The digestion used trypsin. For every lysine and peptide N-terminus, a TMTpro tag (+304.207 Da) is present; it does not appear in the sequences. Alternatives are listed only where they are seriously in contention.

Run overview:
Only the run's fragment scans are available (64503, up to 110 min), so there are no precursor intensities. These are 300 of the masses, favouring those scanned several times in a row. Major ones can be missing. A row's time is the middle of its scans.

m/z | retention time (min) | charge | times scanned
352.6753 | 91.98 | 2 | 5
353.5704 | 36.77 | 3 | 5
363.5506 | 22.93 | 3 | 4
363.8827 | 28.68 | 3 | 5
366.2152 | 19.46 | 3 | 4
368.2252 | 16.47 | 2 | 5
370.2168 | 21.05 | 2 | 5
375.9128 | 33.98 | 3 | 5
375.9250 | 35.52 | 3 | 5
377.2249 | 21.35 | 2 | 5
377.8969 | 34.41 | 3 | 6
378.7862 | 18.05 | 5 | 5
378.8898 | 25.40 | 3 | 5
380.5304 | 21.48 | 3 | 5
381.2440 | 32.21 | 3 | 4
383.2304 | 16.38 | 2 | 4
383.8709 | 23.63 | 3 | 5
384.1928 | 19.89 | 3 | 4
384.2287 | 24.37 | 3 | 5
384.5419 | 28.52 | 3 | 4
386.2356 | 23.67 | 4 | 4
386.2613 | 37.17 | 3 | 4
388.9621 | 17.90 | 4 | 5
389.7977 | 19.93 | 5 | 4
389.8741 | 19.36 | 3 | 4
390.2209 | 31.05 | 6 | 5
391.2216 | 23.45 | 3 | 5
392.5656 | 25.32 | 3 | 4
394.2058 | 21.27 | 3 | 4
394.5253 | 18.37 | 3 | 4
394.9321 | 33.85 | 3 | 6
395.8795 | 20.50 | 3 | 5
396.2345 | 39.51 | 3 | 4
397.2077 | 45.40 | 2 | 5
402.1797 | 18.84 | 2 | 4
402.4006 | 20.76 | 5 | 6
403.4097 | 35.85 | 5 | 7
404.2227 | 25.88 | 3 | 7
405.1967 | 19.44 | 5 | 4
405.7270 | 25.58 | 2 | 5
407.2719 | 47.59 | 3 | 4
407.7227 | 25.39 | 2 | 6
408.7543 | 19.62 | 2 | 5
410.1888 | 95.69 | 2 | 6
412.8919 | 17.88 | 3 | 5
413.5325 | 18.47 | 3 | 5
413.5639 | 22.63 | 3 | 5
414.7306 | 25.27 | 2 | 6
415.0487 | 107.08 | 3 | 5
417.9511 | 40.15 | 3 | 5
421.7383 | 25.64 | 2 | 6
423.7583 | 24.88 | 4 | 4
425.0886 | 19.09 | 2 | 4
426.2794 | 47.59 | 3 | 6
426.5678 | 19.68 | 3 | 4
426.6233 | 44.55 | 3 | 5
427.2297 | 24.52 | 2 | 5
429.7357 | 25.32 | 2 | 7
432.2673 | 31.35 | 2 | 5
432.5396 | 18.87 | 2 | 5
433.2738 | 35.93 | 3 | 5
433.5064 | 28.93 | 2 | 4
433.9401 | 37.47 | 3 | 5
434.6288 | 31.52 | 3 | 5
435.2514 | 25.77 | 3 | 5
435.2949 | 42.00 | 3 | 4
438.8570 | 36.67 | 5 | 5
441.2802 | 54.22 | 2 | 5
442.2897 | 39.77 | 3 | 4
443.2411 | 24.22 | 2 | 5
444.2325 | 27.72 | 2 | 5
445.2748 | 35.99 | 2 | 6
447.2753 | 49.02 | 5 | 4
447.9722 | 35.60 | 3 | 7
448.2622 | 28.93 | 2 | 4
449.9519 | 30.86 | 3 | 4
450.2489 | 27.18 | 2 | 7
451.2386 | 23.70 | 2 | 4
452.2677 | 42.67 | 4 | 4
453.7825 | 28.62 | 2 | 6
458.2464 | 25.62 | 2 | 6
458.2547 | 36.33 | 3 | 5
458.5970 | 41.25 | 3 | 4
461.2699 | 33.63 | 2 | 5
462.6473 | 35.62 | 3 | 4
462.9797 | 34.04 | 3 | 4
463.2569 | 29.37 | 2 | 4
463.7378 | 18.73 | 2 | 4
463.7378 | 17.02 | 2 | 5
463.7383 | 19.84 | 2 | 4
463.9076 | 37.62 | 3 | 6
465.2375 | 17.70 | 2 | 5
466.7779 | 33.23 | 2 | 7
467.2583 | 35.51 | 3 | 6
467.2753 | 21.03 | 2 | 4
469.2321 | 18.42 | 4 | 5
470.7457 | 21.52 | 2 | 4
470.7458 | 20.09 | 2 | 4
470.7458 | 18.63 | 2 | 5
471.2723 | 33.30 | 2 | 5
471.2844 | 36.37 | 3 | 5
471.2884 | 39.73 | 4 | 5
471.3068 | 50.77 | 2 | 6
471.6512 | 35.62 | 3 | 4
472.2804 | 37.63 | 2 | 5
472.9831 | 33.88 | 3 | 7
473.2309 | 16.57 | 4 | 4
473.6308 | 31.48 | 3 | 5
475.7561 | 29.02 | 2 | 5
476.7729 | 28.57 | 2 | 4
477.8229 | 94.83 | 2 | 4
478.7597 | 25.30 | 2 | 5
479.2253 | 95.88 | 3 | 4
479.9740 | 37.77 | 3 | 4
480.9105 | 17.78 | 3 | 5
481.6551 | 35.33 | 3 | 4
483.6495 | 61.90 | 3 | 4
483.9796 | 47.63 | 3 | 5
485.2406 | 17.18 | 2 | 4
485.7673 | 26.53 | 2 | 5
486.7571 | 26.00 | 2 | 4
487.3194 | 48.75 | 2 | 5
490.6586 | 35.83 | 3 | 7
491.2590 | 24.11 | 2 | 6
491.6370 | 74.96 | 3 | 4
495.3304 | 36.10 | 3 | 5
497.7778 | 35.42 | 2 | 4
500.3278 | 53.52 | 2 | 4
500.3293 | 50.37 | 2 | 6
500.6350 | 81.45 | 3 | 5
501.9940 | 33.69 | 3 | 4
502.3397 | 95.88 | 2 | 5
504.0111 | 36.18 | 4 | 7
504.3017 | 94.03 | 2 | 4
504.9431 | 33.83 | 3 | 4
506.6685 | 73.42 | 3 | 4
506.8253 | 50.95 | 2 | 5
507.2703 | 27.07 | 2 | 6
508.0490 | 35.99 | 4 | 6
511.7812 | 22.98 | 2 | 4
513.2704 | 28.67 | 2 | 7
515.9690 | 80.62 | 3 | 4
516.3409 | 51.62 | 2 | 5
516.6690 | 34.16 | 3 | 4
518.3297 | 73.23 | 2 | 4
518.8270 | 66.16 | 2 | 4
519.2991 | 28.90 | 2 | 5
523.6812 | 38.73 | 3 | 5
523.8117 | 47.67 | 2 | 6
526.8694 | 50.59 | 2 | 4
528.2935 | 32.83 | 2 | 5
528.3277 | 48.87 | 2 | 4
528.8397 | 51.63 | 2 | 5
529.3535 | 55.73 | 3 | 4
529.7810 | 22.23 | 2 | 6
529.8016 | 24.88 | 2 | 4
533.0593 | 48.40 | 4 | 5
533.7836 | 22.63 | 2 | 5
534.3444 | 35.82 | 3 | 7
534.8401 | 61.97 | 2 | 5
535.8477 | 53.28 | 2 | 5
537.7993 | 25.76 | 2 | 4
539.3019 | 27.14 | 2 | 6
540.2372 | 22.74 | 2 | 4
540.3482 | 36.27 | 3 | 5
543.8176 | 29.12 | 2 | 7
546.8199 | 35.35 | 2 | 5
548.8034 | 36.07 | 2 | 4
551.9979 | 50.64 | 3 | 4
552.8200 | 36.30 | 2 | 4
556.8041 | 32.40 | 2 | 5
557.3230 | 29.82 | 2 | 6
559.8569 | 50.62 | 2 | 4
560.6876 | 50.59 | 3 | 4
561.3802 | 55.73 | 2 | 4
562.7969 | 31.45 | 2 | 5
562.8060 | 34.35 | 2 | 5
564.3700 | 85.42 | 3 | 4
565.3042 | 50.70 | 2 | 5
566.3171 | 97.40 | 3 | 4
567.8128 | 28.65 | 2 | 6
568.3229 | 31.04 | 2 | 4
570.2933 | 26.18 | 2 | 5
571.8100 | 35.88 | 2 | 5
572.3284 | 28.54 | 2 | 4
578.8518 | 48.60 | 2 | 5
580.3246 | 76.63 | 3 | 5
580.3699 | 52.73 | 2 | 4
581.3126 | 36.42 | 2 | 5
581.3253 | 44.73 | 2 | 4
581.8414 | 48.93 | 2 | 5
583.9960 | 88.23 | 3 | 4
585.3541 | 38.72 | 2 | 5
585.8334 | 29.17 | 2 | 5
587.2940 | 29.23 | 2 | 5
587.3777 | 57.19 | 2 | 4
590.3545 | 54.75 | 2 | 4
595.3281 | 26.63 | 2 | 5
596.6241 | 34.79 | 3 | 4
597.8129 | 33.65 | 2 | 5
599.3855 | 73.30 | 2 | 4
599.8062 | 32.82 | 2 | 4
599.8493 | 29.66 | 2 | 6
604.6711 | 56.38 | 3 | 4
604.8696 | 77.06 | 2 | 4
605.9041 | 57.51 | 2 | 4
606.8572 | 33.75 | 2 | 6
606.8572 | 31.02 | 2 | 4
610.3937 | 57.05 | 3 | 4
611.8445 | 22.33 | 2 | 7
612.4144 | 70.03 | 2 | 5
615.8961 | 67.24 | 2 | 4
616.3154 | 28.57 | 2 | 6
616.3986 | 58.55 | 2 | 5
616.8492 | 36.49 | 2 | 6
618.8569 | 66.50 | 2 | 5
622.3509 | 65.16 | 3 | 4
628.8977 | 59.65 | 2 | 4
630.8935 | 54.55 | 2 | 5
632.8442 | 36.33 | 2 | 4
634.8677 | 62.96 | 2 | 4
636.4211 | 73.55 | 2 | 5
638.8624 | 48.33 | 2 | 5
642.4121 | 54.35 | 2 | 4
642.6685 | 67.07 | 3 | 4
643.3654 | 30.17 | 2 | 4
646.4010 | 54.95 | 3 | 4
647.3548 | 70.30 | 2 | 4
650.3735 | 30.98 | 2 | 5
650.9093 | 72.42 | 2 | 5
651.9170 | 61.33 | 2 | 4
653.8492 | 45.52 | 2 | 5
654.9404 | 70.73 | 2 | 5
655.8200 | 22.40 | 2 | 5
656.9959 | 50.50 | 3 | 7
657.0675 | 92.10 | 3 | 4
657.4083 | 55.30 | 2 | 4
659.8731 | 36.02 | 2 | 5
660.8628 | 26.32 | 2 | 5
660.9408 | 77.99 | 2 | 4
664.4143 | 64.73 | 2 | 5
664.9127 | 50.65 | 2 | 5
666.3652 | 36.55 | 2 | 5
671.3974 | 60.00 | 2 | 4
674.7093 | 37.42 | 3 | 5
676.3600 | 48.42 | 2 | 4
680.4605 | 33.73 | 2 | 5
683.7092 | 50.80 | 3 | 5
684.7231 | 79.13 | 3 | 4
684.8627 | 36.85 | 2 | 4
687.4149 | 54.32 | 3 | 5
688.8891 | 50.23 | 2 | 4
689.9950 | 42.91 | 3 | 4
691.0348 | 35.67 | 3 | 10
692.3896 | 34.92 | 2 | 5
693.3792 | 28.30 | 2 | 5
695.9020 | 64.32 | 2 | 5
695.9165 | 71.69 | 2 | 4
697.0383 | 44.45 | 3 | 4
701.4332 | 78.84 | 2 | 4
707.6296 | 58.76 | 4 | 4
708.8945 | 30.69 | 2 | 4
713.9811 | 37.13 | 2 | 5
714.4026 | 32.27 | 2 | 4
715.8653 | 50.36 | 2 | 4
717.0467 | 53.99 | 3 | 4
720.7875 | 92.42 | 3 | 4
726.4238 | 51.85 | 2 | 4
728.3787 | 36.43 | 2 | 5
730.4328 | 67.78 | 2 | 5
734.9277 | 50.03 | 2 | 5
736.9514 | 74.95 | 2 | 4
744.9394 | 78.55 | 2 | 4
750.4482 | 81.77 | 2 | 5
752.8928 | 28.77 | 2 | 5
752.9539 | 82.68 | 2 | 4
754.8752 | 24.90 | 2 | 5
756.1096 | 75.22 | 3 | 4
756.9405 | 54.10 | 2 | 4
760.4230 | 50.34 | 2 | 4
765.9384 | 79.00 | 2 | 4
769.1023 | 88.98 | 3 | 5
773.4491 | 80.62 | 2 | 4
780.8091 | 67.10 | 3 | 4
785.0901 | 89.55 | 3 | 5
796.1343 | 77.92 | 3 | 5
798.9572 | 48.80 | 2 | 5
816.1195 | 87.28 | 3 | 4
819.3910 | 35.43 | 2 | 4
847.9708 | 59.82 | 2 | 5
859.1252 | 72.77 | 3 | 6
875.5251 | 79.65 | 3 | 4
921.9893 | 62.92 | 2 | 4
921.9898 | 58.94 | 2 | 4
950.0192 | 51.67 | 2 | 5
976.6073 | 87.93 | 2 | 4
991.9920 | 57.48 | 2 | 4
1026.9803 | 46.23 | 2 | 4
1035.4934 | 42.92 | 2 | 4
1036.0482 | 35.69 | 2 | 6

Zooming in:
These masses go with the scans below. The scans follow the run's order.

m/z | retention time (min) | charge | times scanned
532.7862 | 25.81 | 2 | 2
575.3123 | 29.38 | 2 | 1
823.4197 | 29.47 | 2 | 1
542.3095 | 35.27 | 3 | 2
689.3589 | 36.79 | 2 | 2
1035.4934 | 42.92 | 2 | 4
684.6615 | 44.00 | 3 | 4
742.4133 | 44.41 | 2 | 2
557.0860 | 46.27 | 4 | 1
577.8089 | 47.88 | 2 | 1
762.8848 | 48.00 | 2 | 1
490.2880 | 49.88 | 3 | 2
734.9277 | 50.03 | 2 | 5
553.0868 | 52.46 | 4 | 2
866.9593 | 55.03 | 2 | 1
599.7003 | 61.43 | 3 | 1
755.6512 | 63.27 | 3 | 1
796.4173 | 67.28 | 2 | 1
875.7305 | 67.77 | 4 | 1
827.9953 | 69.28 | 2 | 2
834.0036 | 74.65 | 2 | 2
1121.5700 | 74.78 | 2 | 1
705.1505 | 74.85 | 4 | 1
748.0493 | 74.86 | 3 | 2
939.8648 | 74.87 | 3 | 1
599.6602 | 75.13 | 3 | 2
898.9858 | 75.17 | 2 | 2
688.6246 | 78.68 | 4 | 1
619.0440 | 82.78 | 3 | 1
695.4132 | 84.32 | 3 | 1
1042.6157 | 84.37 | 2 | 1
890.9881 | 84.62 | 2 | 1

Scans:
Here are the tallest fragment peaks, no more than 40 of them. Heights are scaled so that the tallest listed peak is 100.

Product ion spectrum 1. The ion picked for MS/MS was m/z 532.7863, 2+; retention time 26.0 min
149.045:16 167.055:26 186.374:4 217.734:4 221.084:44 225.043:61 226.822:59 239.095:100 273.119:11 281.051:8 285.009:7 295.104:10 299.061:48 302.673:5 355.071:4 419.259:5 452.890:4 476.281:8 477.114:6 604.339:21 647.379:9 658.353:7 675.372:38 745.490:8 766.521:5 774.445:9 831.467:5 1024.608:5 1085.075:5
Assignment: NGQAVGTN
Probability correct: 99%
Fragment matches:
273.119: y3-H2O
419.259: b1
476.281: b2
604.339: b3
647.379: a4
658.353: b4-NH3
675.372: b4
774.445: b5
831.467: b6

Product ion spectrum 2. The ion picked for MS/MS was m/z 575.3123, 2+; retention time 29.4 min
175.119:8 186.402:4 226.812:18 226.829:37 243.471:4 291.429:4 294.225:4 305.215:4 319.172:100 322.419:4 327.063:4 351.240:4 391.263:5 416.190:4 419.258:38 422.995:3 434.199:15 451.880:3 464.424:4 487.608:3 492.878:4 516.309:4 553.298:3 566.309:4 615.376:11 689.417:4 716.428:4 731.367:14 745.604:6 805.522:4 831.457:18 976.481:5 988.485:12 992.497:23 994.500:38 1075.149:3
Assignment: NPVTN[Deamidated]SGR
Probability correct: 99%
Fragment matches:
175.119: y1
305.215: whole tag
319.172: y3
391.263: a1
416.190: y4-H2O
419.258: b1
434.199: y4
516.309: b2
566.309: precursor-H2O²⁺
615.376: b3
716.428: b4
731.367: y7
831.457: b5

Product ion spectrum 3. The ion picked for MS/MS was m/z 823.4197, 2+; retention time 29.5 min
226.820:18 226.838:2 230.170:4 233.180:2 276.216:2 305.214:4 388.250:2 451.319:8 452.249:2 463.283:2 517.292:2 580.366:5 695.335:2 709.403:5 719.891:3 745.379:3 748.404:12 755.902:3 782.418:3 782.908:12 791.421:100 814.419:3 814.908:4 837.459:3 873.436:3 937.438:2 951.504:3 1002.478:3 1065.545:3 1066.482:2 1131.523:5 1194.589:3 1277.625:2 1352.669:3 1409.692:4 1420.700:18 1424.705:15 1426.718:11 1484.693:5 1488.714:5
Assignment: M[Oxidation]ENNQEEK
Probability correct: 99%
Fragment matches:
305.214: whole tag
451.319: y1
452.249: b1
517.292: b2-CH4SO
580.366: y2
695.335: b3
709.403: y3
745.379: b4-CH4SO
791.421: precursor-CH4SO²⁺
814.419: precursor-H2O²⁺
814.908: precursor-NH3²⁺
837.459: y4
873.436: b5-CH4SO
937.438: b5
951.504: y5
1002.478: b6-CH4SO
1065.545: y6
1066.482: b6
1131.523: b7-CH4SO
1194.589: y7

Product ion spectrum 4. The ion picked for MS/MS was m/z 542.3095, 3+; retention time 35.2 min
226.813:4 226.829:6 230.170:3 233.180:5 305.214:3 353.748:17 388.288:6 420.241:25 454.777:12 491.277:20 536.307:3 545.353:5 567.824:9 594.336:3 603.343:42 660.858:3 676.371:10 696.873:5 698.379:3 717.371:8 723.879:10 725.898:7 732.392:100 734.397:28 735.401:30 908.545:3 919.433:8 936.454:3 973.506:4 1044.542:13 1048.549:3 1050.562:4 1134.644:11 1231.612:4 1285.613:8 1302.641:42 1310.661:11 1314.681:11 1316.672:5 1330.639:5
Assignment: DAPESDKVR
Probability correct: 99%
Fragment matches:
305.214: whole tag
353.748: y3²⁺
420.241: b1
454.777: y5²⁺
491.277: b2
536.307: precursor-H2O³⁺
567.824: y7²⁺
594.336: y8-H2O²⁺
603.343: y8²⁺
676.371: b7²⁺
717.371: b4
725.898: b8²⁺
908.545: y5
919.433: b6
1134.644: y7

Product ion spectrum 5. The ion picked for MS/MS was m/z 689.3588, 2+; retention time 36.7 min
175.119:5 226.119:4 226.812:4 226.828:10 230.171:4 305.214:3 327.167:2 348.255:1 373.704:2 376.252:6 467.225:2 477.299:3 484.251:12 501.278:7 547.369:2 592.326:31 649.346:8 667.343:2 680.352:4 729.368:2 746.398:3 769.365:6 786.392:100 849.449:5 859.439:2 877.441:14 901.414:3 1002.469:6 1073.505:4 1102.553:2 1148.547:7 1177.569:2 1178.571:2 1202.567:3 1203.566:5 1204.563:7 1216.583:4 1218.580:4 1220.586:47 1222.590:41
Assignment: ATDGPMPQTR
Probability correct: 99%
Fragment matches:
175.119: y1
226.119: int. PQ
305.214: whole tag
327.167: int. PQT
348.255: a1
376.252: b1
477.299: b2
484.251: y4-NH3
501.278: y4
592.326: b3
649.346: b4
680.352: precursor-H2O²⁺
729.368: y6
746.398: b5
769.365: y7-NH3
786.392: y7
849.449: a6
859.439: b6-H2O
877.441: b6
901.414: y8
1002.469: y9
1102.553: b8

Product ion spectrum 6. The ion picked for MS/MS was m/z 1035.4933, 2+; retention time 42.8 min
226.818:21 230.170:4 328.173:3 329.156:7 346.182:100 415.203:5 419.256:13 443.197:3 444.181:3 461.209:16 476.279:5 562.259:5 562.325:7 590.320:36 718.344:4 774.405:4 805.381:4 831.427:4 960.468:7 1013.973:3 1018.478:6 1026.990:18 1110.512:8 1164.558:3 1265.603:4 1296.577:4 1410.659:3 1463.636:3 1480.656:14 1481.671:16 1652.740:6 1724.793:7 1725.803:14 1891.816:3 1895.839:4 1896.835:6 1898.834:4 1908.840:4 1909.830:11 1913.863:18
Assignment: NGNPSGEGFTSGVTN[Deamidated]NGR
Probability correct: 99%
Fragment matches:
328.173: y3-H2O
329.156: y3-NH3
346.182: y3
419.256: b1
443.197: y4-H2O
444.181: y4-NH3
461.209: y4
476.279: b2
562.259: y5
562.325: a3
590.320: b3
718.344: y7
774.405: b5
805.381: y8
831.427: b6
960.468: b7
1110.512: y11
1164.558: b9
1265.603: b10
1296.577: y13
1463.636: y15-NH3
1480.656: y15
1481.671: y15 M+1
1724.793: b15
1725.803: b15 M+1

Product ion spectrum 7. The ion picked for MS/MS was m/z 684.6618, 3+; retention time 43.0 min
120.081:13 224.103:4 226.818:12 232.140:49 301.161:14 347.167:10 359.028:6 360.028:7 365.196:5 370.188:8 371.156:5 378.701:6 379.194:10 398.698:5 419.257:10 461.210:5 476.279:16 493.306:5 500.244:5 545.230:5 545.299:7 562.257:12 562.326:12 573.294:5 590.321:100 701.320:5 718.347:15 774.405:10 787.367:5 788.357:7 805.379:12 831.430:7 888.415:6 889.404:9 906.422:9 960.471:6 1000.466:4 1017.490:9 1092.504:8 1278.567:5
Assignment: NGNPSGEGFTSGVTN[Ammonia-loss]NGR
Probability correct: 35%
Alternatives: NGNPSGEGFTSGVTNN[Ammonia-loss]GR (confidence 35%); other (confidence 30%)
The fragments leave the site open.
Fragment matches (first sequence):
120.081: imm(F)
232.140: y2
371.156: int. PSGE
419.257: b1
476.279: b2
562.326: a3
573.294: b3-NH3
590.321: b3
774.405: b5
787.367: y8
831.430: b6
888.415: y9
960.471: b7
1000.466: b8-NH3
1017.490: b8
1092.504: y11
1278.567: y13

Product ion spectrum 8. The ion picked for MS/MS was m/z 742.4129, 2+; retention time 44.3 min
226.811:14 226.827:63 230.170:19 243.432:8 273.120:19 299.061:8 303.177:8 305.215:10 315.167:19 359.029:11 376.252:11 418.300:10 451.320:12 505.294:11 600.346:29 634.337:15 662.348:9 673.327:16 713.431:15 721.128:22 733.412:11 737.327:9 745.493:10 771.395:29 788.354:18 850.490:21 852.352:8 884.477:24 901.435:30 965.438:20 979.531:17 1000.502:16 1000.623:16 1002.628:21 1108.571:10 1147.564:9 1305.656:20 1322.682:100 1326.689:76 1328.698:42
Assignment: AEEHLPNTLR
Probability correct: 99%
Fragment matches:
305.215: whole tag
376.252: b1
505.294: b2
600.346: y5
634.337: b3
713.431: y6
733.412: precursor-H2O²⁺
771.395: b4
850.490: y7
884.477: b5
979.531: y8
1108.571: y9

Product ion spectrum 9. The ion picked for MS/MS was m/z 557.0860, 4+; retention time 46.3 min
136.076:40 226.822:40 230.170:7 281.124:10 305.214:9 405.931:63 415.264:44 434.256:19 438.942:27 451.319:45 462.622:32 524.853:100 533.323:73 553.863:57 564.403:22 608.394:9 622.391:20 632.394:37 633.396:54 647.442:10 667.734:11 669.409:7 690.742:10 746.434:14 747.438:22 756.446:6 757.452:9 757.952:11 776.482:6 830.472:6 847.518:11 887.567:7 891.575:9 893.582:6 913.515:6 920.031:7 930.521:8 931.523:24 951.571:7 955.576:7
Assignment: IKAQGHAAEM[Oxidation]LK
Probability correct: 99%
Fragment matches:
305.214: whole tag
415.264: b6³⁺
438.942: b7³⁺
451.319: y1
462.622: b8³⁺
553.863: b5²⁺
564.403: y2
622.391: b6²⁺
647.442: y3-CH4SO
757.952: b9²⁺
776.482: y4-CH4SO
847.518: y5-CH4SO

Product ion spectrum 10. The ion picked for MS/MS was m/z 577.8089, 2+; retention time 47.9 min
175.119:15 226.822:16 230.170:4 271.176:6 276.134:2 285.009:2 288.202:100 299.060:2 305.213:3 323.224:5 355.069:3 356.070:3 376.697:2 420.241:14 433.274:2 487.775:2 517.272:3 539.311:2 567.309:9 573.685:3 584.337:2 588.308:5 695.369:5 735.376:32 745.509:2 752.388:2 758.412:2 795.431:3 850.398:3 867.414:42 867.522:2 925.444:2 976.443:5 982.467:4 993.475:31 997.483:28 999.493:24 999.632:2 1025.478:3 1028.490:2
Assignment: DFQGDLR
Probability correct: 99%
Fragment matches:
175.119: y1
271.176: y2-NH3
276.134: int. FQ
288.202: y2
305.213: whole tag
420.241: b1
539.311: a2
567.309: b2
588.308: y5
695.369: b3
735.376: y6
752.388: b4
867.414: b5

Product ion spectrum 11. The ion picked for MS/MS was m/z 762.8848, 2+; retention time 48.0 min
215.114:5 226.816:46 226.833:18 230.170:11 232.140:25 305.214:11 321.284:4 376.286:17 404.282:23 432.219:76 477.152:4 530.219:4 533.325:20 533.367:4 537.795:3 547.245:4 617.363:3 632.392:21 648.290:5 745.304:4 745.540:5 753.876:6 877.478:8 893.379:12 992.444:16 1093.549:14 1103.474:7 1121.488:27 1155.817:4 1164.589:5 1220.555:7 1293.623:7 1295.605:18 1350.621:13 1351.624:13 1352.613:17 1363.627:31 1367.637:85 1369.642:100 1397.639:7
Assignment: VEVMNTDAEGR
Probability correct: 99%
Fragment matches:
215.114: y2-NH3
232.140: y2
305.214: whole tag
376.286: a1
404.282: b1
432.219: y4
530.219: y5-NH3
533.325: b2
547.245: y5
632.392: b3
648.290: y6
745.304: y7-NH3
753.876: precursor-H2O²⁺
877.478: b5
893.379: y8
992.444: y9
1093.549: b7
1103.474: y10-H2O
1121.488: y10
1164.589: b8
1293.623: b9

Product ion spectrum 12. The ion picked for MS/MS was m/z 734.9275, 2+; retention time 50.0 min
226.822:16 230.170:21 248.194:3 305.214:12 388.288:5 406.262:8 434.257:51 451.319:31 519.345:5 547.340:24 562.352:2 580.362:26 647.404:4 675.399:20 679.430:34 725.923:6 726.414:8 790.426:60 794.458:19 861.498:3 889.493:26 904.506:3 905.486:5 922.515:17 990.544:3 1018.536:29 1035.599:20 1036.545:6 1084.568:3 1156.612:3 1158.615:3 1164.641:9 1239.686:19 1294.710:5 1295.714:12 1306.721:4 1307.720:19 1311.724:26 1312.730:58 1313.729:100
Assignment: EIQDVEK
Probability correct: 99%
Fragment matches:
305.214: whole tag
406.262: a1
434.257: b1
451.319: y1
519.345: a2
547.340: b2
562.352: y2-H2O
580.362: y2
647.404: a3
675.399: b3
679.430: y3
725.923: precursor-H2O²⁺
726.414: precursor-NH3²⁺
790.426: b4
794.458: y4
861.498: a5
889.493: b5
904.506: y5-H2O
905.486: y5-NH3
922.515: y5
990.544: a6
1018.536: b6
1035.599: y6

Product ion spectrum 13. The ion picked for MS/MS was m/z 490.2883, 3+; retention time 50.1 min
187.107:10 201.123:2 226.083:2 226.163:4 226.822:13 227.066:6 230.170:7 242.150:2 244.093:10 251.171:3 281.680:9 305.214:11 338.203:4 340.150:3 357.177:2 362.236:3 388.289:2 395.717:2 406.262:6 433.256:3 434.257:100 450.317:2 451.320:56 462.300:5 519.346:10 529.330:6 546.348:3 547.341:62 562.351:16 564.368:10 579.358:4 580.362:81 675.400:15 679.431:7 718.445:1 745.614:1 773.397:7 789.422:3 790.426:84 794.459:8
The same neutral mass as scan 12, in a different charge state and at about the same time. The peaks in common include scan 12's b1, b2, b3, b4, y1, y2, y3 and y4.
Assignment: EIQDVEK
Probability correct: 99%
Fragment matches:
226.163: y1²⁺
242.150: int. IQ
244.093: int. QD
281.680: y2-H2O²⁺
305.214: whole tag
357.177: int. IQD
406.262: a1
434.257: b1
451.320: y1
519.346: a2
529.330: b2-H2O
547.341: b2
562.351: y2-H2O
580.362: y2
675.400: b3
679.431: y3
773.397: b4-NH3
790.426: b4
794.459: y4

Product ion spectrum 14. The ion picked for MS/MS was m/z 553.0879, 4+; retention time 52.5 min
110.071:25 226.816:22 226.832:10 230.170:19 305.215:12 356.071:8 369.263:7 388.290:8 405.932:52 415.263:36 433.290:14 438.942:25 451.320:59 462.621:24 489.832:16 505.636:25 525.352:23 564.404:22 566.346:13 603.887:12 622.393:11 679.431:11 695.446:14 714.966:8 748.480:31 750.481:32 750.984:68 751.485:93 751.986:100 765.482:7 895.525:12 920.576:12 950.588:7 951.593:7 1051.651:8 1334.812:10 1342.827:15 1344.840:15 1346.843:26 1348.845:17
Compared with scan 9, the neutral mass is about 15.99 Da lighter. The peaks in common include scan 9's b6²⁺, b6³⁺, b7³⁺, b8³⁺, y1 and y2.
Assignment: IKAQGHAAEMLK
Probability correct: 99%
Fragment matches:
110.071: imm(H)
305.215: whole tag
415.263: b6³⁺
438.942: b7³⁺
451.320: y1
462.621: b8³⁺
505.636: b9³⁺
525.352: b4²⁺
564.404: y2
622.393: b6²⁺
695.446: y3
895.525: y5

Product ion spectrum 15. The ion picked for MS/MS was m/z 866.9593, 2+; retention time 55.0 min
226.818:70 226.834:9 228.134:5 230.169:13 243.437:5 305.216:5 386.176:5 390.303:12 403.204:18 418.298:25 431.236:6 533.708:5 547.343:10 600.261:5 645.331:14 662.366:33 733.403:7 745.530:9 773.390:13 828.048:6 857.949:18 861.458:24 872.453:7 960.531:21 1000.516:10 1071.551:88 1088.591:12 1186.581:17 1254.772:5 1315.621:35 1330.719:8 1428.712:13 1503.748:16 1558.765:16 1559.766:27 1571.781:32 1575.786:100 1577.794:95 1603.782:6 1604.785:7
Assignment: LEDAQVQLENNR
Probability correct: 99%
Fragment matches:
228.134: int. QV
305.216: whole tag
386.176: y3-NH3
390.303: a1
403.204: y3
418.298: b1
547.343: b2
645.331: y5
662.366: b3
733.403: b4
773.390: y6
857.949: precursor-H2O²⁺
861.458: b5
872.453: y7
960.531: b6
1000.516: y8
1071.551: y9
1088.591: b7
1186.581: y10
1315.621: y11
1330.719: b9

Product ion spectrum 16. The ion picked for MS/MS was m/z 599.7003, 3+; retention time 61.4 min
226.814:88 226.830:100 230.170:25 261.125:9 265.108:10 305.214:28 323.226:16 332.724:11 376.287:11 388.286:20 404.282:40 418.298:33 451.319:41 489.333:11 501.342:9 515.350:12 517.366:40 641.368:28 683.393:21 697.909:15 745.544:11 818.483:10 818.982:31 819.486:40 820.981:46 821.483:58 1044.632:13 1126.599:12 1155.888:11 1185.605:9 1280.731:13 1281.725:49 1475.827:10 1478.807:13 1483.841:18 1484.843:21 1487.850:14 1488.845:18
Assignment: unidentified

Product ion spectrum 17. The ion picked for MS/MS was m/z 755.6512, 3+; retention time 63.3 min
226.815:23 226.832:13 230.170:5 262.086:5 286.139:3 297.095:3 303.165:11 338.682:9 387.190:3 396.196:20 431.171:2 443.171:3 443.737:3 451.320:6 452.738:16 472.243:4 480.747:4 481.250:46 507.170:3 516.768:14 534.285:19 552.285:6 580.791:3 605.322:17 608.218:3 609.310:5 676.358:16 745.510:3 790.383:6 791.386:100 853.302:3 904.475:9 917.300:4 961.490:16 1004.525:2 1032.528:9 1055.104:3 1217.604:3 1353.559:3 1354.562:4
Assignment: NDAADLGAAGGMGGM[Oxidation]GGMGGM[Oxidation]M
Probability correct: 30%
Alternatives: NDAADLGAAGGMGGMGGM[Oxidation]GGM[Oxidation]M (confidence 30%); NDAADLGAAGGMGGM[Oxidation]GGM[Oxidation]GGMM (confidence 5%); NDAADLGAAGGMGGM[Oxidation]GGMGGMM[Oxidation] (confidence 5%); other (confidence 30%)
The fragments leave the site open.
Fragment matches (first sequence):
262.086: int. GGM[Oxidation]
286.139: int. DLG
297.095: y2
534.285: b2
605.322: b3
676.358: b4
791.386: b5
853.302: y10-CH4SO
904.475: b6
917.300: y10
961.490: b7
1032.528: b8
1217.604: b11

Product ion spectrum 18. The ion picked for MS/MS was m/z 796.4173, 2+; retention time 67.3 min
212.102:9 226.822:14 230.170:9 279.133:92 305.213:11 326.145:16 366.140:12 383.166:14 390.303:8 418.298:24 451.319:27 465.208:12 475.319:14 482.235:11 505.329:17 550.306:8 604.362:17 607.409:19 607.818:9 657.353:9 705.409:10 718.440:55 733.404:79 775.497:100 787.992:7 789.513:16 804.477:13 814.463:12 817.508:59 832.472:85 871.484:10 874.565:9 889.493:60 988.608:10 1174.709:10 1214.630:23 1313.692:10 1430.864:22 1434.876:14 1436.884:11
Assignment: GIEEVGPNNVPY
Probability correct: 98%
Fragment matches:
212.102: int. PN
279.133: y2
305.213: whole tag
326.145: int. PNN
383.166: int. GPNN
475.319: b2
604.362: b3
705.409: a4
733.404: b4
804.477: a5
814.463: b5-H2O
832.472: b5
871.484: b6-H2O
889.493: b6
1214.630: b9
1313.692: b10

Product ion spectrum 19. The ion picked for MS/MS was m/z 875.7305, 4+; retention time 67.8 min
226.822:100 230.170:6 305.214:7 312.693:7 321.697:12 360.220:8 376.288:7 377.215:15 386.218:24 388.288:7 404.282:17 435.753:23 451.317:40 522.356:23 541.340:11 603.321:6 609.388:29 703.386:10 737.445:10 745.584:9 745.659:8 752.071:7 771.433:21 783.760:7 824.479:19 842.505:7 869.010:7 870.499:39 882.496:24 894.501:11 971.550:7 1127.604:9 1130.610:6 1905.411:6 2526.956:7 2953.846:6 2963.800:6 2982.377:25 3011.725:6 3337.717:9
Assignment: VHTEVPYGSGKPYTQLYFSQSAK
Probability correct: 99%
Fragment matches:
305.214: whole tag
312.693: b3-H2O²⁺
321.697: b3²⁺
360.220: y4-H2O²⁺
376.288: a1
377.215: b4-H2O²⁺
386.218: b4²⁺
404.282: b1
435.753: b5²⁺
451.317: y1
522.356: y2
541.340: b2
609.388: y3
737.445: y4
771.433: b4
824.479: y5
842.505: a5
870.499: b5
882.496: b11²⁺
894.501: int. PYGSGK
971.550: y6
1130.610: b7

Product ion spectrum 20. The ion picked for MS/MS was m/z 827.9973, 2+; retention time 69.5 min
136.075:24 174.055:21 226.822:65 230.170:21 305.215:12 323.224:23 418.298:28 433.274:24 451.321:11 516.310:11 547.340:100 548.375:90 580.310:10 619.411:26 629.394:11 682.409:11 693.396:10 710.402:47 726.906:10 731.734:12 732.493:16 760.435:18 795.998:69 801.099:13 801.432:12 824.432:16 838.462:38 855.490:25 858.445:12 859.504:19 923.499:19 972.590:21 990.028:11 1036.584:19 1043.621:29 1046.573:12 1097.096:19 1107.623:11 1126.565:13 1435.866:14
Assignment: QM[Oxidation]IMVLAPK
Probability correct: 99%
Fragment matches:
305.215: whole tag
433.274: b1
451.321: y1
516.310: b2-CH4SO
548.375: y2
580.310: b2
619.411: y3
629.394: b3-CH4SO
693.396: b3
732.493: y4
760.435: b4-CH4SO
795.998: precursor-CH4SO²⁺
824.432: b4
859.504: b5-CH4SO
923.499: b5
972.590: b6-CH4SO
1036.584: b6
1043.621: b7-CH4SO
1107.623: b7

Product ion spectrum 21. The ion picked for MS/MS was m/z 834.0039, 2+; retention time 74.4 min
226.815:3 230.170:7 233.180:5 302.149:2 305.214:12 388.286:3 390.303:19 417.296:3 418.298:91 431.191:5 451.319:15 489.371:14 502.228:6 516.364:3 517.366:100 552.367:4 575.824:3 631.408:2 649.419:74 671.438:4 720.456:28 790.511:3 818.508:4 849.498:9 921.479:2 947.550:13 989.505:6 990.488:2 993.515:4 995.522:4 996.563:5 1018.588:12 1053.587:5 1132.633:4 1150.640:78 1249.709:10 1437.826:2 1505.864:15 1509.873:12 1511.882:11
Assignment: LVPGFEAPTK
Probability correct: 99%
Fragment matches:
302.149: int. PGF
305.214: whole tag
390.303: a1
418.298: b1
431.191: int. PGFE
451.319: y1
489.371: a2
502.228: int. PGFEA
517.366: b2
552.367: y2
575.824: y8²⁺
631.408: y3-H2O
649.419: y3
671.438: b4
720.456: y4
790.511: a5
818.508: b5
849.498: y5
947.550: b6
996.563: y6
1018.588: b7
1053.587: y7
1132.633: y8-H2O
1150.640: y8
1249.709: y9

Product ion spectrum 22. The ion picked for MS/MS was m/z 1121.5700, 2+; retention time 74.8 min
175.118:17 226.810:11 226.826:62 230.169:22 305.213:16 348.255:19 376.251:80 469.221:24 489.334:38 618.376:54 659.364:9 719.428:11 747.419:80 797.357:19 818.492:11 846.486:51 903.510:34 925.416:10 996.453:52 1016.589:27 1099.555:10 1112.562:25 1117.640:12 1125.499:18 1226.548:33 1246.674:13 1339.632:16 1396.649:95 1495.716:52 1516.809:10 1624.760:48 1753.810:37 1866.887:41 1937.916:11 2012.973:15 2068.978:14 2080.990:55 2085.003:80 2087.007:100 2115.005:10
Assignment: ALEEVGLTEAQAQEMYR
Probability correct: 99%
Fragment matches:
175.118: y1
305.213: whole tag
348.255: a1
376.251: b1
469.221: y3
489.334: b2
618.376: b3
719.428: a4
747.419: b4
797.357: y6
818.492: a5
846.486: b5
903.510: b6
925.416: y7
996.453: y8
1016.589: b7
1112.562: precursor-H2O²⁺
1117.640: b8
1125.499: y9
1226.548: y10
1246.674: b9
1339.632: y11
1396.649: y12
1495.716: y13
1516.809: b12
1624.760: y14
1753.810: y15
1866.887: y16

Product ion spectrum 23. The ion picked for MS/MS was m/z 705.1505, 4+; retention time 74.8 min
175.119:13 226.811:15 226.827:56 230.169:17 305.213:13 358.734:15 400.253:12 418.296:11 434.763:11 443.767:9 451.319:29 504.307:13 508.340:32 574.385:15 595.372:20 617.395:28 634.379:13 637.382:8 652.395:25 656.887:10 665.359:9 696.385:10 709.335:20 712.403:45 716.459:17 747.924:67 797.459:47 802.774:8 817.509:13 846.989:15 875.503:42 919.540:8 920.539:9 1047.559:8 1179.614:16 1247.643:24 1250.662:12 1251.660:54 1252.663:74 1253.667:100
Assignment: QAIPLIMSHQAVVGVSETGSGK
Probability correct: 99%
Fragment matches:
305.213: whole tag
451.319: y1
504.307: b2
508.340: y2
595.372: y3
617.395: b3
634.379: y4-H2O
652.395: y4
712.403: b10²⁺
747.924: b11²⁺
797.459: b12²⁺
846.989: b13²⁺
875.503: b14²⁺

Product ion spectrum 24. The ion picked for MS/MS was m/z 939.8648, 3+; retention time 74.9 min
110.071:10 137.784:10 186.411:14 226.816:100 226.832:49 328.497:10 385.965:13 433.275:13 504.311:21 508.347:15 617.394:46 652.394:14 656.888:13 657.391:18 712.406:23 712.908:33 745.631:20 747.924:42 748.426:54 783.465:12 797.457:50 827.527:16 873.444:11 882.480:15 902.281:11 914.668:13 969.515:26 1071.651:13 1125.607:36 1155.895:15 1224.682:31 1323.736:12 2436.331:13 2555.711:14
Same neutral mass as scan 23, at another charge and at about the same time. Shared peaks include scan 23's b2, b3, b10²⁺, b11²⁺, b12²⁺, y2 and y4.
Assignment: QAIPLIMSHQAVVGVSETGSGK
Probability correct: 99%
Fragment matches:
110.071: imm(H)
433.275: b1
504.311: b2
508.347: y2
617.394: b3
652.394: y4
712.406: b10²⁺
712.908: b10²⁺ M+1
747.924: b11²⁺
748.426: b11²⁺ M+1
797.457: b12²⁺
827.527: b5
882.480: y6
969.515: y7
1071.651: b7
1125.607: y9
1224.682: y10
1323.736: y11

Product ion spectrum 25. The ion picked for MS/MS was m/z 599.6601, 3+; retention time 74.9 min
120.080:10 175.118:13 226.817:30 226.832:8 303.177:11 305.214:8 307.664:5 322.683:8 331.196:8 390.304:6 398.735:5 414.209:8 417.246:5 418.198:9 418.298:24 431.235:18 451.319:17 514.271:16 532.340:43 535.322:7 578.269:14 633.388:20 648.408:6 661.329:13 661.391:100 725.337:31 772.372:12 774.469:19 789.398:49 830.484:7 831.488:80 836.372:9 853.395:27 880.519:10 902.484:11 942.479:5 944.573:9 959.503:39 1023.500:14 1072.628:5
Assignment: LNELGLQFM[Oxidation]QGAR
Probability correct: 99%
Fragment matches:
120.080: imm(F)
175.118: y1
303.177: y3
305.214: whole tag
390.304: a1
414.209: y4-NH3
418.298: b1
431.235: y4
514.271: y5-CH4SO
532.340: b2
578.269: y5
633.388: a3
725.337: y6
774.469: b4
789.398: y7-CH4SO
831.488: b5
836.372: y7-NH3
853.395: y7
902.484: y8-CH4SO
944.573: b6
959.503: y9-CH4SO
1023.500: y9
1072.628: b7

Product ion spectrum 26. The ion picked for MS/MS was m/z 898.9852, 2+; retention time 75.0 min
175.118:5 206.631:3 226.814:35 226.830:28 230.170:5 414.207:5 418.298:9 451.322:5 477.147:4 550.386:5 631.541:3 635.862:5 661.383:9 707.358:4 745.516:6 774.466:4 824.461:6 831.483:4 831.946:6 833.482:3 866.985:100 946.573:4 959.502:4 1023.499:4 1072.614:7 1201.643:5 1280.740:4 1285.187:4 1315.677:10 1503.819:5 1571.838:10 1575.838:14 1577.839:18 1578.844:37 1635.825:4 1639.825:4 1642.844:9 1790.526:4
The same neutral mass as scan 25, in a different charge state and at about the same time. Recurring here: that scan's b1, b4, b5, y1 and y9.
Assignment: LNELGLQFM[Oxidation]QGAR
Probability correct: 90%
Fragment matches:
175.118: y1
414.207: y4-NH3
418.298: b1
661.383: b3
774.466: b4
831.483: b5
866.985: precursor-CH4SO²⁺
959.502: y9-CH4SO
1023.499: y9
1315.677: y12-CH4SO

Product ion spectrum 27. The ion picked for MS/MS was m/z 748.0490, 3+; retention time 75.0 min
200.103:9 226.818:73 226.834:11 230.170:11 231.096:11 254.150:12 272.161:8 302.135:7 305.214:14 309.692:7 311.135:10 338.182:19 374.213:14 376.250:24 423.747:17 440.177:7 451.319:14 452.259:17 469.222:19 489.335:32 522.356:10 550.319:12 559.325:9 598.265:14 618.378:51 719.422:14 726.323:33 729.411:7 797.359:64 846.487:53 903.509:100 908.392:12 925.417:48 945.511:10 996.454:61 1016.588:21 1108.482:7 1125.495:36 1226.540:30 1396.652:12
Same neutral mass as scan 22, in a different charge state and at about the same time. Shared peaks include that scan's b7, y3, y6, y7, y8, y9, y10 and y12.
Assignment: ALEEVGLTEAQAQEMYR
Probability correct: 99%
Fragment matches:
200.103: int. AQ
231.096: int. TE
254.150: int. GLT-H2O
272.161: int. GLT
302.135: int. TEA
305.214: whole tag
338.182: y2
376.250: b1
469.222: y3
489.335: b2
598.265: y4
618.378: b3
726.323: y5
729.411: b4-H2O
797.359: y6
846.487: b5
903.509: b6
908.392: y7-NH3
925.417: y7
996.454: y8
1016.588: b7
1125.495: y9
1226.540: y10
1396.652: y12

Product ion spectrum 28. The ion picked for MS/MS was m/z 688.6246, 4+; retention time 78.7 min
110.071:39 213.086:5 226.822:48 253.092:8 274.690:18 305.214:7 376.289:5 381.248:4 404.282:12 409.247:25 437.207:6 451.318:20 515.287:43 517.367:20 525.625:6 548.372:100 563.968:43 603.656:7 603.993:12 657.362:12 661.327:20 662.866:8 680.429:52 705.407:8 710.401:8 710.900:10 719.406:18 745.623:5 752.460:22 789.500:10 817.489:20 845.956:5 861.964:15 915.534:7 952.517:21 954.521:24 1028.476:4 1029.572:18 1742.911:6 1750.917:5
Assignment: VLYHPDPPTIHDFYGFPK
Probability correct: 99%
Fragment matches:
110.071: imm(H)
213.086: int. PD
253.092: int. HD
274.690: y2²⁺
305.214: whole tag
376.289: a1
404.282: b1
409.247: b4²⁺
451.318: y1
515.287: b6²⁺
517.367: b2
525.625: b11³⁺
548.372: y2
563.968: b12³⁺
661.327: int. PPTIHD
662.866: b9²⁺
680.429: b3
710.401: b10-H2O²⁺
710.900: b10-H2O²⁺ M+1
719.406: b10²⁺
752.460: y4
817.489: b4
861.964: y12²⁺
915.534: y5
1029.572: b6

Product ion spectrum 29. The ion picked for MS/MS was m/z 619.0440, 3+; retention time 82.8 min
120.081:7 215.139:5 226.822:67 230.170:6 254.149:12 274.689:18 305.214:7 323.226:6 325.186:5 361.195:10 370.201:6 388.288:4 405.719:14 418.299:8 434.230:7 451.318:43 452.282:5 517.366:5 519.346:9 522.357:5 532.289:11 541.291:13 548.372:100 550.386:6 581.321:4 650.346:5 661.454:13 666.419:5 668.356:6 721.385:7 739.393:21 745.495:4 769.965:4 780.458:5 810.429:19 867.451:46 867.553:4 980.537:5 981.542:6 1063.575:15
Assignment: FESAAGLTIIPK
Probability correct: 99%
Fragment matches:
120.081: imm(F)
215.139: int. LT
274.689: y2²⁺
305.214: whole tag
451.318: y1
452.282: b1
548.372: y2
581.321: b2
650.346: b3-H2O
661.454: y3
668.356: b3
721.385: b4-H2O
739.393: b4
810.429: b5
867.451: b6
980.537: b7
981.542: b7 M+1
1063.575: b8-H2O

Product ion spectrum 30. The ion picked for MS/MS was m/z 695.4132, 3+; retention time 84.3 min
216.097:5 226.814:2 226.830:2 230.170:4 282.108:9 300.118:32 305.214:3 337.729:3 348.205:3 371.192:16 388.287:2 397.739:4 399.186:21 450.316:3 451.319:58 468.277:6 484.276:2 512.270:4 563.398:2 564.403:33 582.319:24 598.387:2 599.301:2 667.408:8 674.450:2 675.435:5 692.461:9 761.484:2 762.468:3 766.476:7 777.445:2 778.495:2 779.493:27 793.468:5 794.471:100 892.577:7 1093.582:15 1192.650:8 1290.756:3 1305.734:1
Assignment: YNLVPSDVISQIK
Probability correct: 99%
Fragment matches:
216.097: int. SQ
282.108: int. PSD-H2O
300.118: int. PSD
305.214: whole tag
399.186: int. VPSD
451.319: y1
468.277: b1
512.270: int. PSDVI
564.403: y2
582.319: b2
599.301: int. PSDVIS
667.408: a3
674.450: y3-H2O
675.435: y3-NH3
692.461: y3
761.484: y4-H2O
762.468: y4-NH3
766.476: a4
777.445: b4-NH3
779.493: y4
794.471: b4
892.577: y5
1093.582: b7
1192.650: b8
1290.756: y9
1305.734: b9

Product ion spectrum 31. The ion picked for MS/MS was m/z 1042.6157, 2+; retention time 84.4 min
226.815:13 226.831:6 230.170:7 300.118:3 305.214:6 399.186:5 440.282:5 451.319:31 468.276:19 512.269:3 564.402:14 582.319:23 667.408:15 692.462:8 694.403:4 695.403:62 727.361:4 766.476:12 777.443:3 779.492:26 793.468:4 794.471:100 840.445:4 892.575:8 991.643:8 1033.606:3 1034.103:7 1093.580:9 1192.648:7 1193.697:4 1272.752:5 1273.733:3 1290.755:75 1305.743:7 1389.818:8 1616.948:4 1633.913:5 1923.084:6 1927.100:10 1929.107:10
The same neutral mass as scan 30, in a different charge state and at about the same time. Recurring here: scan 30's b8, b9, y1, y2, y3, y4, y5 and y9.
Assignment: YNLVPSDVISQIK
Probability correct: 99%
Fragment matches:
300.118: int. PSD
305.214: whole tag
399.186: int. VPSD
440.282: a1
451.319: y1
468.276: b1
512.269: int. PSDVI
564.402: y2
582.319: b2
667.408: a3
692.462: y3
695.403: b3
766.476: a4
777.443: b4-NH3
779.492: y4
794.471: b4
892.575: y5
991.643: y6
1033.606: precursor-H2O²⁺
1034.103: precursor-NH3²⁺
1093.580: b7
1192.648: b8
1193.697: y8
1272.752: y9-H2O
1273.733: y9-NH3
1290.755: y9
1305.743: b9
1389.818: y10
1616.948: y12
1633.913: b12

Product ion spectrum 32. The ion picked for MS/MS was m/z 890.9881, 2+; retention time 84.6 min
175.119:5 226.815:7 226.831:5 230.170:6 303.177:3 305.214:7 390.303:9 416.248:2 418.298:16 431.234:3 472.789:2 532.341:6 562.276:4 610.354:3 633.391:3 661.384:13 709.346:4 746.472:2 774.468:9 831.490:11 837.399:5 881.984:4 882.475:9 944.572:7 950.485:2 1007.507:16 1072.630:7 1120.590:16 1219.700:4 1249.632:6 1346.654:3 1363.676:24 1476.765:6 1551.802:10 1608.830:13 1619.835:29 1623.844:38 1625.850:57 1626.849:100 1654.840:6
Relative to scan 26, the neutral mass is about 15.99 Da lighter. The peaks in common include scan 26's b1, b3, b4, b5 and y1. Moved by the same mass: that scan's y9 to 1007.507.
Assignment: LNELGLQFMQGAR
Probability correct: 99%
Fragment matches:
175.119: y1
303.177: y3
305.214: whole tag
390.303: a1
418.298: b1
431.234: y4
532.341: b2
562.276: y5
633.391: a3
661.384: b3
709.346: y6
746.472: a4
774.468: b4
831.490: b5
837.399: y7
881.984: precursor-H2O²⁺
882.475: precursor-NH3²⁺
944.572: b6
950.485: y8
1007.507: y9
1072.630: b7
1120.590: y10
1219.700: b8
1249.632: y11
1346.654: y12-NH3
1363.676: y12

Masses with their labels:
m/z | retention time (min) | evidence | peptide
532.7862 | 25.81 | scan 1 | NGQAVGTN
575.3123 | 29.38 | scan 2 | NPVTN[Deamidated]SGR
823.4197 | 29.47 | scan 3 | M[Oxidation]ENNQEEK
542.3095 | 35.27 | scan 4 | DAPESDKVR
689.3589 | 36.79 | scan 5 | ATDGPMPQTR
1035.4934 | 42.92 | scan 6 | NGNPSGEGFTSGVTN[Deamidated]NGR
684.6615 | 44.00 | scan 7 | NGNPSGEGFTSGVTN[Ammonia-loss]NGR (only a guess)
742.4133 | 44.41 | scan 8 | AEEHLPNTLR
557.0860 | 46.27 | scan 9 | IKAQGHAAEM[Oxidation]LK
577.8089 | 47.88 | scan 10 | DFQGDLR
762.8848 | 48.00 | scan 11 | VEVMNTDAEGR
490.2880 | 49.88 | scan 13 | EIQDVEK
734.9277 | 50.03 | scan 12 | EIQDVEK
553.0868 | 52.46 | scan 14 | IKAQGHAAEMLK
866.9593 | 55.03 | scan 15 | LEDAQVQLENNR
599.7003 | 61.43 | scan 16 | not assigned
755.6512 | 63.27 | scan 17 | NDAADLGAAGGMGGM[Oxidation]GGMGGM[Oxidation]M (only a guess)
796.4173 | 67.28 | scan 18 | GIEEVGPNNVPY
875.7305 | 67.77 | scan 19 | VHTEVPYGSGKPYTQLYFSQSAK
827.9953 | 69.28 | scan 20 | QM[Oxidation]IMVLAPK
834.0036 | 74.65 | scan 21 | LVPGFEAPTK
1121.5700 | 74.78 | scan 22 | ALEEVGLTEAQAQEMYR
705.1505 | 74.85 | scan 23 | QAIPLIMSHQAVVGVSETGSGK
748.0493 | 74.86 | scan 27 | ALEEVGLTEAQAQEMYR
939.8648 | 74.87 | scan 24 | QAIPLIMSHQAVVGVSETGSGK
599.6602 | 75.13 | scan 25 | LNELGLQFM[Oxidation]QGAR
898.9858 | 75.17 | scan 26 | LNELGLQFM[Oxidation]QGAR
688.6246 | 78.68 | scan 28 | VLYHPDPPTIHDFYGFPK
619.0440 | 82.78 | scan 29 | FESAAGLTIIPK
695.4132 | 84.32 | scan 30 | YNLVPSDVISQIK
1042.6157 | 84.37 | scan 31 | YNLVPSDVISQIK
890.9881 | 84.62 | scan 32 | LNELGLQFMQGAR